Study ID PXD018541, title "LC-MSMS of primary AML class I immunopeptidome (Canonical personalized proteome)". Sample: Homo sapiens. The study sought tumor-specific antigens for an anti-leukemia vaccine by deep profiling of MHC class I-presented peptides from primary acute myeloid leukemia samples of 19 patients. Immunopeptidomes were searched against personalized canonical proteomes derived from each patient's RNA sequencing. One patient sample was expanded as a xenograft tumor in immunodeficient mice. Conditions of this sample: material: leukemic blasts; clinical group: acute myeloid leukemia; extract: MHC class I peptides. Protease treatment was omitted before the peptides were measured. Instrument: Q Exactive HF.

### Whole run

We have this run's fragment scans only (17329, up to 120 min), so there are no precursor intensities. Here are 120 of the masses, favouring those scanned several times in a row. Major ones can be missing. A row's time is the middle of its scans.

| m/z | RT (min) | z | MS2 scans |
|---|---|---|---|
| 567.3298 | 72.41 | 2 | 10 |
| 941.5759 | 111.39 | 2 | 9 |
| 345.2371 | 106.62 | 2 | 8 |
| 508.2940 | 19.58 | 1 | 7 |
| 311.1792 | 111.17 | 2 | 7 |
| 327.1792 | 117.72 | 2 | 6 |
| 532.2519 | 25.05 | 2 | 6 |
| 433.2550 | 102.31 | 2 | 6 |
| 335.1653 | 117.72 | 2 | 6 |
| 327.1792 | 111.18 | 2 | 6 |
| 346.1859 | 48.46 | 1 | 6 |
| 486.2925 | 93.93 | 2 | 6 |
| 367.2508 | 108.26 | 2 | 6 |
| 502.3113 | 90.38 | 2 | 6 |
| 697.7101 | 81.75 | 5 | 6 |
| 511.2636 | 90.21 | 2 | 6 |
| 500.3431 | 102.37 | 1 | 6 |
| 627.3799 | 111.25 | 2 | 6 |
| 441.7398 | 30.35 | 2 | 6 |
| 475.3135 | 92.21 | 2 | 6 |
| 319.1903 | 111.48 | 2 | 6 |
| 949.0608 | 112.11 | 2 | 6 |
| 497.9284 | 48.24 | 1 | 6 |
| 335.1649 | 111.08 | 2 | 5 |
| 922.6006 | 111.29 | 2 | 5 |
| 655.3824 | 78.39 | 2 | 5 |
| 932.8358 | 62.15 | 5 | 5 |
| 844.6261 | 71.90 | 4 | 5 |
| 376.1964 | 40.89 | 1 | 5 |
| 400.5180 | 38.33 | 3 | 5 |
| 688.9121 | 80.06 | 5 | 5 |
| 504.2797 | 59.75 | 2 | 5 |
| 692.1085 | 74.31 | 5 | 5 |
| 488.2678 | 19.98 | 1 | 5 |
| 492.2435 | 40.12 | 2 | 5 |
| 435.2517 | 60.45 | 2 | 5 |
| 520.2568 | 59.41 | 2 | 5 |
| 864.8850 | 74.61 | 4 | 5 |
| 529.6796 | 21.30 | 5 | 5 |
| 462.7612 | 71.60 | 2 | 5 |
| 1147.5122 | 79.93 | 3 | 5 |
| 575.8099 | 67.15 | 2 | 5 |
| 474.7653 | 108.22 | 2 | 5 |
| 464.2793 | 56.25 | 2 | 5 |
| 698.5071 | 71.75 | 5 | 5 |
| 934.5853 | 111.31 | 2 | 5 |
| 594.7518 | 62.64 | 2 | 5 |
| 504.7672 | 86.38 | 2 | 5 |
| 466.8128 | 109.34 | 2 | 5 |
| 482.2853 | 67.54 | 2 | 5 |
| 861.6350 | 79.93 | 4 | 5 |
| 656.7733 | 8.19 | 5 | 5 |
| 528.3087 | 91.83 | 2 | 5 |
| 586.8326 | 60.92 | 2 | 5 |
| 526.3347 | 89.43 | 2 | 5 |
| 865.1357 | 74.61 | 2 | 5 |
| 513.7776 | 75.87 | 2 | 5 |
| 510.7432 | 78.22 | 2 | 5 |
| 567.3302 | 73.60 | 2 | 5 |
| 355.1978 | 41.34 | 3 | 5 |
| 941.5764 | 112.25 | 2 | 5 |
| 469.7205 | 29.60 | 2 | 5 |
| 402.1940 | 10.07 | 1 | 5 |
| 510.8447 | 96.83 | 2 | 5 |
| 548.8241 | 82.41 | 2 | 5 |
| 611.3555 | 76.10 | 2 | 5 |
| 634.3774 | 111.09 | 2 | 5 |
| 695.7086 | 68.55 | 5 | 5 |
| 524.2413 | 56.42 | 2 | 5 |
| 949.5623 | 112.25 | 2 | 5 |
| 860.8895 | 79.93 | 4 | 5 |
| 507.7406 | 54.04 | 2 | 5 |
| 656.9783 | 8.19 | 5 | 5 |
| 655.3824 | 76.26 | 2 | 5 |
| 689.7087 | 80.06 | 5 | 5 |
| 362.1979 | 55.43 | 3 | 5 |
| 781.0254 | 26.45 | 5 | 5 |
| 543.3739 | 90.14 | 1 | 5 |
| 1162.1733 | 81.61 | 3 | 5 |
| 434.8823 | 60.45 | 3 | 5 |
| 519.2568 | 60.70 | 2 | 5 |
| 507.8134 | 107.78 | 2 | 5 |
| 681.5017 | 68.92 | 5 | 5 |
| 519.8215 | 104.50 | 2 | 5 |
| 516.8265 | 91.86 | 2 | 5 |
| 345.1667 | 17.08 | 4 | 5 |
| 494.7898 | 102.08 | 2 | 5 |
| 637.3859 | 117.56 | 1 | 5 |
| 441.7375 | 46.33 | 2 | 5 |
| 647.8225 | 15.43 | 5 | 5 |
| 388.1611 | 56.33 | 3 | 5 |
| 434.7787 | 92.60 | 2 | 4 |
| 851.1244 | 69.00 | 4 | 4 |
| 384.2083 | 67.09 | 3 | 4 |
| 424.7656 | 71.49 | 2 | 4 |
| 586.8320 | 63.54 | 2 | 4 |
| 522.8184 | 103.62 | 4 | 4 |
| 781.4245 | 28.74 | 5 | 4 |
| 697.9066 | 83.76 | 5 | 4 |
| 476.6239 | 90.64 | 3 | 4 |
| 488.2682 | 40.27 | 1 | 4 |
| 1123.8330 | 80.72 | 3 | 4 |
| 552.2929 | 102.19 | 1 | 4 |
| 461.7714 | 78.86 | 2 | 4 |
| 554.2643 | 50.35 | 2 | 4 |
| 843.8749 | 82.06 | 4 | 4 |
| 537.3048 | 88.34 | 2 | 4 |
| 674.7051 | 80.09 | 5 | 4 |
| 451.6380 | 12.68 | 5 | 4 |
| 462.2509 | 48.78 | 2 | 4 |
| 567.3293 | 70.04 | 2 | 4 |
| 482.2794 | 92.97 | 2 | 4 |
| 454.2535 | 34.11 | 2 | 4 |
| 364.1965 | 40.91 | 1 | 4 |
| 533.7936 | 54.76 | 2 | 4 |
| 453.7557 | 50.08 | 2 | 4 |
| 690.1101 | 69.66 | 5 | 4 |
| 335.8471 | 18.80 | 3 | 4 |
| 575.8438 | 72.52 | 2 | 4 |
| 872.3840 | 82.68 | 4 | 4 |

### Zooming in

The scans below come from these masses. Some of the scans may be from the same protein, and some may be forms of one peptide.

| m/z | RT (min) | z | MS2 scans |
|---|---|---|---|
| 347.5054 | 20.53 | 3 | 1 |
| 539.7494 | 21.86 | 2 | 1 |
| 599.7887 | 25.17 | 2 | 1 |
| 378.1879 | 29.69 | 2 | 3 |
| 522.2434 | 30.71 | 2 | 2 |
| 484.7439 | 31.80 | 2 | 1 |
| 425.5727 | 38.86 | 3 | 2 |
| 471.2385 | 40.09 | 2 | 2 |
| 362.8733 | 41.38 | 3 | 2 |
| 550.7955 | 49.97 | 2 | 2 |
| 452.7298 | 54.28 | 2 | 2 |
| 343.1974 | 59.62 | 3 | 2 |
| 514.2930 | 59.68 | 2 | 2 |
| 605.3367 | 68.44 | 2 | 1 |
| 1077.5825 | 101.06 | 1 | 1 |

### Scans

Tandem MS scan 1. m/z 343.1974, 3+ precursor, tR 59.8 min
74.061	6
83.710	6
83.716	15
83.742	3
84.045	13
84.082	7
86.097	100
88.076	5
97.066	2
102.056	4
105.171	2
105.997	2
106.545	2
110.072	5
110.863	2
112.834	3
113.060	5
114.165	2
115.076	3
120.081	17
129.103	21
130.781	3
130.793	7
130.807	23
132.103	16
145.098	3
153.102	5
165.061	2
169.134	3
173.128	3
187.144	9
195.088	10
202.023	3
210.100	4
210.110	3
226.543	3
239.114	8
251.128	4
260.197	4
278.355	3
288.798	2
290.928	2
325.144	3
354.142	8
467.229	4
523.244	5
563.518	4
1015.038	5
Sequence: THDLKTLSL
Chance of being right: 95%
Protein: Cleavage and polyadenylation specificity factor subunit 1 (CPSF1, Q10570)
Explained peaks: 74.061 (a1), 84.082 (imm. K-NH3), 86.097 (imm. L/I), 110.072 (imm. H), 132.103 (y1), 239.114 (b2), 354.142 (b3), 467.229 (b4)

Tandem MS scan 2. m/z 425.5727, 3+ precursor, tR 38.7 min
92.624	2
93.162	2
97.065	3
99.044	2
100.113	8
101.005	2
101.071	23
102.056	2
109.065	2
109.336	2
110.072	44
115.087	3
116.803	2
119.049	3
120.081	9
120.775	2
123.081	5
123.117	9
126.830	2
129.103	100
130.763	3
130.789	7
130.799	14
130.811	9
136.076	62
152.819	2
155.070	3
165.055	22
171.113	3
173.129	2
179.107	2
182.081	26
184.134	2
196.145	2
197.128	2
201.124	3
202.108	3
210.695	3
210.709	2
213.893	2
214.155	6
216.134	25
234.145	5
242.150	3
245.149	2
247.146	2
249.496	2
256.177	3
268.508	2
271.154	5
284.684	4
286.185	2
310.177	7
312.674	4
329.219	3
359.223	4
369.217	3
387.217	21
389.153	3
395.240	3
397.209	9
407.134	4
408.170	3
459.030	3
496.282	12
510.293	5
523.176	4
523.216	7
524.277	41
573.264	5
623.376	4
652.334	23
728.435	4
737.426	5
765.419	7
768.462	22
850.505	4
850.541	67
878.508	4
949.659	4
Sequence: RVMHQIISKY
Chance of being right: 99%
Protein: Rho GTPase-activating protein 45 (ARHGAP45, Q92619)
Explained peaks: 101.071 (imm. Q), 110.072 (imm. H), 120.081 (b2-NH3++), 136.076 (imm. Y), 182.081 (y1), 256.177 (b2), 310.177 (y2), 329.219 (internal-ISK), 359.223 (a3), 387.217 (b3), 397.209 (y3), 496.282 (a4), 510.293 (y4), 524.277 (b4), 623.376 (y5), 652.334 (b5), 737.426 (a6), 765.419 (b6), 850.505 (a7), 878.508 (b7)

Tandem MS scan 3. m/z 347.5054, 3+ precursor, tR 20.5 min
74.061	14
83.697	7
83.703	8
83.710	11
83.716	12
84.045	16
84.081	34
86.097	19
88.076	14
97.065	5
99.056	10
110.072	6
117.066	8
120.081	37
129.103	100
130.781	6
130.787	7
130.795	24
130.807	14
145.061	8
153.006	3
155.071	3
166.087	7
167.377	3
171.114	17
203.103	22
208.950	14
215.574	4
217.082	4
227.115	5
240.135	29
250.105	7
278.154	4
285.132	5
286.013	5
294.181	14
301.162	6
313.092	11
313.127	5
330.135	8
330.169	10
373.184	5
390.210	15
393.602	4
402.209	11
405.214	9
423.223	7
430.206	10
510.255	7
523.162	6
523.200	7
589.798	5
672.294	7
Sequence: GSRETSEKF
Chance of being right: 99%
Protein: Nuclear receptor coactivator 4 (NCOA4, Q13772)
Explained peaks: 74.061 (imm. T), 84.045 (imm. E-H2O), 84.081 (imm. K-NH3), 117.066 (a2), 120.081 (imm. F), 145.061 (b2), 166.087 (y1), 294.181 (y2), 301.162 (b3), 402.209 (a4), 405.214 (y3-H2O), 423.223 (y3), 430.206 (b4), 510.255 (y4)

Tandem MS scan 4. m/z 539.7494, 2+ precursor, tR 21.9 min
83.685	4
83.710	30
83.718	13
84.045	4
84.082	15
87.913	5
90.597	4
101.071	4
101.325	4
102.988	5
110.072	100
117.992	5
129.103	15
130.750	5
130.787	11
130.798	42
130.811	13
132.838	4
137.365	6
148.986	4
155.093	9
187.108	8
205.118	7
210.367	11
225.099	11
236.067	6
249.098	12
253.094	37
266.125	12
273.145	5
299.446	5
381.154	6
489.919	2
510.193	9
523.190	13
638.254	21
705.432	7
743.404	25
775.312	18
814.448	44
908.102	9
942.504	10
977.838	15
Sequence: DHQEQHVSV
Chance of being right: 99%
Protein: Nucleoprotein TPR (TPR, P12270)
Explained peaks: 84.045 (imm. E-H2O), 101.071 (imm. Q), 110.072 (imm. H), 187.108 (y2-H2O), 205.118 (y2), 225.099 (a2), 253.094 (b2), 381.154 (b3), 510.193 (b4), 638.254 (b5), 775.312 (b6)

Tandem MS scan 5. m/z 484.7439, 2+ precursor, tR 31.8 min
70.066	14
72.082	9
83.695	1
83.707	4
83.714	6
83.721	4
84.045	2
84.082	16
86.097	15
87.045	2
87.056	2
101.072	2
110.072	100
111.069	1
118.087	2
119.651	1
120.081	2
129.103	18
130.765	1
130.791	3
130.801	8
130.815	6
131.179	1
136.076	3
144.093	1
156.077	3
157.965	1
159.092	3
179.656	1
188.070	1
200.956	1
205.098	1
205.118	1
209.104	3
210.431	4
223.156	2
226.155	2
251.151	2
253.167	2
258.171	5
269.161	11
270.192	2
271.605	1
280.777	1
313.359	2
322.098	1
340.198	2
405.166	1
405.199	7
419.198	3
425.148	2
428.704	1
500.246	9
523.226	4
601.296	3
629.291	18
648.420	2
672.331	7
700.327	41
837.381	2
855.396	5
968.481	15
Sequence: LRDDEAHL
Chance of being right: 99%
Protein: Tetratricopeptide repeat protein 1 (TTC1, Q99614)
Explained peaks: 84.045 (imm. E-H2O), 86.097 (imm. L/I), 110.072 (imm. H), 209.104 (internal-AH), 251.151 (y2-H2O), 253.167 (b2-NH3), 269.161 (y2), 270.192 (b2), 340.198 (y3), 419.198 (b7++), 500.246 (b4), 601.296 (a5), 629.291 (b5), 672.331 (a6), 700.327 (b6), 837.381 (b7), 855.396 (y7), 968.481 (precursor)

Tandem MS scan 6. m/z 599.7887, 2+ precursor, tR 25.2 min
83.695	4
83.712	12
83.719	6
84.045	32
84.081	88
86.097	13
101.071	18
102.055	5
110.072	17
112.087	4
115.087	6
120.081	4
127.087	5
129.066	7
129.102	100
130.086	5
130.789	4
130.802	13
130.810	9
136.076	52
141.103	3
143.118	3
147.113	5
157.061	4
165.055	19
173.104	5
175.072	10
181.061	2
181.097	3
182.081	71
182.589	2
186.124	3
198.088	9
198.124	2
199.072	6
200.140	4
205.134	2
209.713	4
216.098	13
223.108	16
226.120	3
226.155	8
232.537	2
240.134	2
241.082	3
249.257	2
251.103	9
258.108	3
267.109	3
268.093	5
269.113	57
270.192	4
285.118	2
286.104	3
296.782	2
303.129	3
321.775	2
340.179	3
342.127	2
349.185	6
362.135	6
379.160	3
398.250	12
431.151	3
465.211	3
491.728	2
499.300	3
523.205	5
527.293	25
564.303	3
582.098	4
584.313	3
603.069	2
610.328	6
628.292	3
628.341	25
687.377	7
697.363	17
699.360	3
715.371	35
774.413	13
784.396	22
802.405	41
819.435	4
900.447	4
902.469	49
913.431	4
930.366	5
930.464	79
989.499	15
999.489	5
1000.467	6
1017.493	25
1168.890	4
Sequence: RLQETSSQSY
Chance of being right: 99%
Protein: Protein KRI1 homolog (KRI1, Q8N9T8)
Explained peaks: 84.045 (imm. E-H2O), 86.097 (imm. L/I), 101.071 (imm. Q), 102.055 (imm. E), 112.087 (imm. R-NH3), 136.076 (imm. Y), 157.061 (internal-SS-H2O), 175.072 (internal-SS), 182.081 (y1), 198.088 (internal-SQ-H2O), 216.098 (internal-SQ), 251.103 (y2-H2O), 258.108 (internal-QE), 269.113 (y2), 270.192 (b2), 285.118 (internal-SSQ-H2O), 303.129 (internal-SSQ), 349.185 (b6-H2O++), 379.160 (y3-H2O), 398.250 (b3), 499.300 (a4), 527.293 (b4), 610.328 (b5-H2O), 628.341 (b5), 687.377 (a6), 697.363 (b6-H2O), 715.371 (b6), 774.413 (a7), 784.396 (b7-H2O), 802.405 (b7), 902.469 (a8), 913.431 (b8-NH3), 930.464 (b8), 989.499 (a9), 999.489 (b9-H2O), 1000.467 (b9-NH3), 1017.493 (b9)

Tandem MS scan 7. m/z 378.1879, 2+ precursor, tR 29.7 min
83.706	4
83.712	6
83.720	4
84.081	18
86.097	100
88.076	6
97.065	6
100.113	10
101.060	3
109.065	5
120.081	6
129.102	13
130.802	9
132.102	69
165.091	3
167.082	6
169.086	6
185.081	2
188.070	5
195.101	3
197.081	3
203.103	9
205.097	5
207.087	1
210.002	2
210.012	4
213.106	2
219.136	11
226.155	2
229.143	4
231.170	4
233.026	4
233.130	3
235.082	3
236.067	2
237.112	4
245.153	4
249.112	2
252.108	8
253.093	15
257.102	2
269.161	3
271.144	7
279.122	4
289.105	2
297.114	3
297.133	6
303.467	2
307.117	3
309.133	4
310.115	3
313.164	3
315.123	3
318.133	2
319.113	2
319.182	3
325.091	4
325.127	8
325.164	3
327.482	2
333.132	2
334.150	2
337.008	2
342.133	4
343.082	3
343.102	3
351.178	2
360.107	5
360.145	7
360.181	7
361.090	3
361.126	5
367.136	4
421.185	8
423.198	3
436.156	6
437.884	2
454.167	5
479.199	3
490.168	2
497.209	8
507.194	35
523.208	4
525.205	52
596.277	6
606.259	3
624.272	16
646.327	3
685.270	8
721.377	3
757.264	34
Sequence: DHGGSAVL
Chance of being right: 99%
Protein: Ubiquitin-conjugating enzyme E2 J1 (UBE2J1, Q9Y385)
Explained peaks: 86.097 (imm. L/I), 132.102 (y1), 231.170 (y2), 235.082 (b2-H2O), 252.108 (internal-HGG), 253.093 (b2), 310.115 (b3), 367.136 (b4), 436.156 (b5-H2O), 454.167 (b5), 497.209 (a6), 507.194 (b6-H2O), 525.205 (b6), 596.277 (a7), 606.259 (b7-H2O), 624.272 (b7)

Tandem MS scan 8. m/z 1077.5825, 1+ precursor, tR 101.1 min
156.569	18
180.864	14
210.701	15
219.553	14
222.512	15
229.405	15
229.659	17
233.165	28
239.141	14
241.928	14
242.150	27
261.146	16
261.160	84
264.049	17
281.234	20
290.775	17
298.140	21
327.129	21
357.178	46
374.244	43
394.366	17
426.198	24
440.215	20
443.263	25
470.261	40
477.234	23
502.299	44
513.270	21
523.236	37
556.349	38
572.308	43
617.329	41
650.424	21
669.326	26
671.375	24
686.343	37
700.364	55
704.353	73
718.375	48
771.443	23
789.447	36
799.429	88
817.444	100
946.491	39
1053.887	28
Sequence: FLLQDTVEL
Chance of being right: 99%
Protein: Eukaryotic translation initiation factor 4 gamma 2 (EIF4G2, P78344)
Explained peaks: 233.165 (a2), 242.150 (internal-LQ), 261.146 (y2), 261.160 (b2), 357.178 (internal-LQD), 374.244 (b3), 470.261 (internal-LLQD), 502.299 (b4), 617.329 (b5), 686.343 (y6-H2O), 700.364 (b6-H2O), 704.353 (y6), 718.375 (b6), 789.447 (a7), 799.429 (b7-H2O), 817.444 (b7), 946.491 (b8)

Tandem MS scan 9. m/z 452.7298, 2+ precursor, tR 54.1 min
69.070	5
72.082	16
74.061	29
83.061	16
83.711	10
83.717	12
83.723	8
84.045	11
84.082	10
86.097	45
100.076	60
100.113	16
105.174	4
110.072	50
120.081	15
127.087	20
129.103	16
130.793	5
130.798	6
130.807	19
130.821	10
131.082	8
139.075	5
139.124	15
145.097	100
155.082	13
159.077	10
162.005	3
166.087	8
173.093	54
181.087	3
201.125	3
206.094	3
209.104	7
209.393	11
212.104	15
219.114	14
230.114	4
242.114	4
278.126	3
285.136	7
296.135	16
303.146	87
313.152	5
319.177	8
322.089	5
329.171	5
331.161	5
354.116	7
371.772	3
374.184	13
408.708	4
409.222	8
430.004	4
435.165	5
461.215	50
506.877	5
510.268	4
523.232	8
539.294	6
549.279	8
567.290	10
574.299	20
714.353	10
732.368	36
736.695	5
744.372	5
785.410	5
Sequence: ATGTLSAHF
Chance of being right: 99%
Protein: Signal transducer and activator of transcription 5A (STAT5A, P42229) (or a close relative)
Explained peaks: 74.061 (imm. T), 86.097 (imm. L/I), 110.072 (imm. H), 120.081 (imm. F), 131.082 (internal-TG-CO), 145.097 (a2), 155.082 (b2-H2O), 159.077 (internal-TG), 166.087 (y1), 173.093 (b2), 201.125 (internal-LS), 209.104 (internal-AH), 212.104 (b3-H2O), 230.114 (b3), 278.126 (internal-SAH-H2O), 285.136 (y2-H2O), 296.135 (internal-SAH), 303.146 (y2), 313.152 (b4-H2O), 329.171 (y6-H2O++), 331.161 (b4), 374.184 (y3), 409.222 (internal-LSAH), 461.215 (y4), 574.299 (y5), 714.353 (y7-H2O), 732.368 (y7)

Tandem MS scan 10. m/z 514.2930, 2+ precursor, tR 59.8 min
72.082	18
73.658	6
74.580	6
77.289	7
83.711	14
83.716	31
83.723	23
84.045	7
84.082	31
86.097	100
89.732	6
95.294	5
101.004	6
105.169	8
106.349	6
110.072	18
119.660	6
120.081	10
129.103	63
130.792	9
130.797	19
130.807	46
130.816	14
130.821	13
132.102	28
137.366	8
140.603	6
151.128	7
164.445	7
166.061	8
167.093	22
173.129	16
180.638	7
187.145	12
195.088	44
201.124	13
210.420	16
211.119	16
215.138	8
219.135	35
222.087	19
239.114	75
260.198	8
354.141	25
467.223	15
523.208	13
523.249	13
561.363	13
The same neutral mass as scan 1, in a different charge state and at about the same time. The peaks in common include scan 1's b2, b3, b4 and y1.
Sequence: THDLKTLSL
Chance of being right: 99%
Protein: Cleavage and polyadenylation specificity factor subunit 1 (CPSF1, Q10570)
Explained peaks: 84.082 (imm. K-NH3), 86.097 (imm. L/I), 110.072 (imm. H), 132.102 (y1), 201.124 (y2-H2O), 211.119 (a2), 219.135 (y2), 239.114 (b2), 354.141 (b3), 467.223 (b4), 561.363 (y5)

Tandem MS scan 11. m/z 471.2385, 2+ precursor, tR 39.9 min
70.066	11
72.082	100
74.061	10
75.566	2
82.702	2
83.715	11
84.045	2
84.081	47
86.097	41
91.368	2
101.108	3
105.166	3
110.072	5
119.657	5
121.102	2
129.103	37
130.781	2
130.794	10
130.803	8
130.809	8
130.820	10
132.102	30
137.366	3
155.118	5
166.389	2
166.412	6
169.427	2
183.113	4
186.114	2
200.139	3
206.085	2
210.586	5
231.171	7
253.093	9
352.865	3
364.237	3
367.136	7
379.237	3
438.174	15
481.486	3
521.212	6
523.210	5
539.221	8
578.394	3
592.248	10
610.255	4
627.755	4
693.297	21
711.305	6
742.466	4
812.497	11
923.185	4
Sequence: DHNATATVL
Chance of being right: 99%
Protein: Signal transducer and activator of transcription 5A (STAT5A, P42229)
Explained peaks: 72.082 (imm. V), 74.061 (imm. T), 86.097 (imm. L/I), 110.072 (imm. H), 132.102 (y1), 210.586 (b4-H2O++), 231.171 (y2), 253.093 (b2), 367.136 (b3), 438.174 (b4), 521.212 (b5-H2O), 539.221 (b5), 592.248 (b6-H2O), 610.255 (b6), 693.297 (b7-H2O), 711.305 (b7)

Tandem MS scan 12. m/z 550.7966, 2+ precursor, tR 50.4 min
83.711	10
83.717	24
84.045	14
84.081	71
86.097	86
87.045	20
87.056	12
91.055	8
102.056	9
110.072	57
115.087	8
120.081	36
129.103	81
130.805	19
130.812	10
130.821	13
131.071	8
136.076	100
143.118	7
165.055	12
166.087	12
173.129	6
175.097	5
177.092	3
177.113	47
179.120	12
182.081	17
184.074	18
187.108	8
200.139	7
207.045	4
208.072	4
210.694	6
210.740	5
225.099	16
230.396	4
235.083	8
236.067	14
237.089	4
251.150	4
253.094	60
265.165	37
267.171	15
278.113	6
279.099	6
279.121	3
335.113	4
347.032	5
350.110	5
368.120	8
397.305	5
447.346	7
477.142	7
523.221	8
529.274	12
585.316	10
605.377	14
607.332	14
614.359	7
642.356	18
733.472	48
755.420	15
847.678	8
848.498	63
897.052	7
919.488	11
Sequence: DHDKARFLV
Chance of being right: 90%
Protein: Rho GTPase-activating protein 45 (ARHGAP45, Q92619)
Explained peaks: 84.081 (imm. K-NH3), 86.097 (imm. L/I), 110.072 (imm. H), 120.081 (imm. F), 225.099 (a2), 235.083 (b2-H2O), 253.094 (b2), 350.110 (b3-H2O), 368.120 (b3), 605.377 (y5), 733.472 (y6), 848.498 (y7)

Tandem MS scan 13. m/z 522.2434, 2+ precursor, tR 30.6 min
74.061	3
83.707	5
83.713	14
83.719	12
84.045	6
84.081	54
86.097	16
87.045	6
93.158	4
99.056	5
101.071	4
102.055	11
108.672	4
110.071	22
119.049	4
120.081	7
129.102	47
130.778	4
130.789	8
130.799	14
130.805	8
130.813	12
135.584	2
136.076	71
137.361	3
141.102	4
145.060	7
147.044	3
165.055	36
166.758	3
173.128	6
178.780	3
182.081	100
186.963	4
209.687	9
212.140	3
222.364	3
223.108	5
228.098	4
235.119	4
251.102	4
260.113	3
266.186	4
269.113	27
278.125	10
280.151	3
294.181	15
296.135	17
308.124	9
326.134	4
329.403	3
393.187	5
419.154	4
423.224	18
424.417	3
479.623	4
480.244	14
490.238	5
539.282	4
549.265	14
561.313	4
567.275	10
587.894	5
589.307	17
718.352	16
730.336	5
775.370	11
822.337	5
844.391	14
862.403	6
Sequence: ASHPPVEGSY
Chance of being right: 99%
Protein: Staphylococcal nuclease domain-containing protein 1 (SND1, Q7KZF4)
Explained peaks: 84.045 (imm. E-H2O), 102.055 (imm. E), 110.071 (imm. H), 136.076 (imm. Y), 145.060 (internal-GS), 182.081 (y1), 235.119 (internal-HP), 251.102 (y2-H2O), 269.113 (y2), 278.125 (b3-H2O), 294.181 (internal-PPV), 296.135 (b3), 308.124 (y3-H2O), 326.134 (y3), 393.187 (b4), 423.224 (internal-PPVE), 480.244 (internal-PPVEG), 490.238 (b5), 561.313 (a6), 567.275 (internal-PPVEGS), 589.307 (b6), 718.352 (b7), 730.336 (y7-H2O), 775.370 (b8), 844.391 (b9-H2O), 862.403 (b9)

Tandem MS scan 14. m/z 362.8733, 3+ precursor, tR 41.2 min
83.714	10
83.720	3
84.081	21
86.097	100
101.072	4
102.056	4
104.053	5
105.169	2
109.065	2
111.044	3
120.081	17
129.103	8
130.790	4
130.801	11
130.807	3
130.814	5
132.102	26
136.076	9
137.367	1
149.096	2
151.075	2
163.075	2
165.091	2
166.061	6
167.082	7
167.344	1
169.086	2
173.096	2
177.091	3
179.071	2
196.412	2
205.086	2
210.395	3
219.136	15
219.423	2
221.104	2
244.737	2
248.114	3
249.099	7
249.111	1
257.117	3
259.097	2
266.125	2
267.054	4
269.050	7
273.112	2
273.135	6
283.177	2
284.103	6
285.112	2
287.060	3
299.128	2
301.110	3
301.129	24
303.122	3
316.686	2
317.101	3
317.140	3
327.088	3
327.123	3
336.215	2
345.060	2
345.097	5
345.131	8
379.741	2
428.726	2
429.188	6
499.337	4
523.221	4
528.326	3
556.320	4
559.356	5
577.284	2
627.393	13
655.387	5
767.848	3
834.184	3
Sequence: YHQVTRAVL
Chance of being right: 99%
Protein: TAF6-like RNA polymerase II p300/CBP-associated factor-associated factor 65 kDa subunit 6L (TAF6L, Q9Y6J9)
Explained peaks: 86.097 (imm. L/I), 101.072 (imm. Q), 132.102 (y1), 136.076 (imm. Y), 273.135 (a2), 301.129 (b2), 428.726 (b7++), 429.188 (b3), 559.356 (y5)

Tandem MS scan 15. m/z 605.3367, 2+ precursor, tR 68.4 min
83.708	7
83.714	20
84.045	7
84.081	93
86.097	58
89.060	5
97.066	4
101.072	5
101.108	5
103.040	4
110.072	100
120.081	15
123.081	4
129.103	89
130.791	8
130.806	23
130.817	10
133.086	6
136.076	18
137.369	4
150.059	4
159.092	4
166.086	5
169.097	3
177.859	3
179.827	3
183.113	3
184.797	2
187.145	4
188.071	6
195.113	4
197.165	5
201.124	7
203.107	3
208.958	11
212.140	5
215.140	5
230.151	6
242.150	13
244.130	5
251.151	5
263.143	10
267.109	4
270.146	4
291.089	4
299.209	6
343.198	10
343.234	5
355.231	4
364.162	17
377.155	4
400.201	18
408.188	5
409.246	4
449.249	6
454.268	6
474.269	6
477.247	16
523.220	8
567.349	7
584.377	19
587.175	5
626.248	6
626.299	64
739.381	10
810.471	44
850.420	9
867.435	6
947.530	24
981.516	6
Sequence: KTIQIPEHLM
Chance of being right: 99%
Protein: Nuclear receptor coactivator 4 (NCOA4, Q13772)
Explained peaks: 84.045 (imm. E-H2O), 84.081 (imm. K-NH3), 86.097 (imm. L/I), 101.072 (imm. Q), 101.108 (a1), 110.072 (imm. H), 150.059 (y1), 187.145 (internal-TI-CO), 212.140 (b2-H2O), 215.140 (internal-TI), 230.151 (b2), 242.150 (internal-IQ), 251.151 (internal-HL), 263.143 (y2), 267.109 (internal-EH), 343.198 (internal-TIQ), 343.234 (b3), 355.231 (internal-IQI), 364.162 (internal-PEH), 400.201 (y3), 454.268 (b4-NH3), 474.269 (b8++), 477.247 (internal-IPEH), 567.349 (b5-NH3), 584.377 (b5), 626.299 (y5), 739.381 (y6), 810.471 (b7), 850.420 (y7-NH3), 867.435 (y7), 947.530 (b8)

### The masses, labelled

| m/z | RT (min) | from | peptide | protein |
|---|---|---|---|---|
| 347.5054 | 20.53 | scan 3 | GSRETSEKF | NCOA4 |
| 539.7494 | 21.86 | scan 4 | DHQEQHVSV | TPR |
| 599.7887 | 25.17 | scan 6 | RLQETSSQSY | KRI1 |
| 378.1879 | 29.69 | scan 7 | DHGGSAVL | UBE2J1 |
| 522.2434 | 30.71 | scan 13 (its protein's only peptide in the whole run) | ASHPPVEGSY | SND1 (rests on one peptide) |
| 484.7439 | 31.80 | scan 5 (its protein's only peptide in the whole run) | LRDDEAHL | TTC1 (rests on one peptide) |
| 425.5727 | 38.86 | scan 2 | RVMHQIISKY | ARHGAP45 |
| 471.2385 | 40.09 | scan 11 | DHNATATVL | STAT5A |
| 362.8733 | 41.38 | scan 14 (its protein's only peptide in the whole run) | YHQVTRAVL | TAF6L (rests on one peptide) |
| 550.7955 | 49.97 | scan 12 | DHDKARFLV | ARHGAP45 |
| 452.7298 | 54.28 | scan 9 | ATGTLSAHF | STAT5A (or a close relative) |
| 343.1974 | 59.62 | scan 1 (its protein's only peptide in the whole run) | THDLKTLSL | CPSF1 (rests on one peptide) |
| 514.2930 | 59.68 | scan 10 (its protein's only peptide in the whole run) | THDLKTLSL | CPSF1 (rests on one peptide) |
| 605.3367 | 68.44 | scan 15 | KTIQIPEHLM | NCOA4 |
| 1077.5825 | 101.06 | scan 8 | FLLQDTVEL | EIF4G2 |

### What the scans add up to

- Scans 2 and 12: 2 peptides of Rho GTPase-activating protein 45 (ARHGAP45, Q92619). These scans cover residues 159-168 and 415-423 of its 1136 residues.
- Scans 3 and 15: 2 peptides of Nuclear receptor coactivator 4 (NCOA4, Q13772). These scans cover residues 158-167 and 320-328 of its 614 residues.
- Scans 9 and 11: 2 peptides of Signal transducer and activator of transcription 5A (STAT5A, P42229). These scans cover residues 408-416 and 475-483 of its 794 residues. 1 of the peptides could also come from a close relative.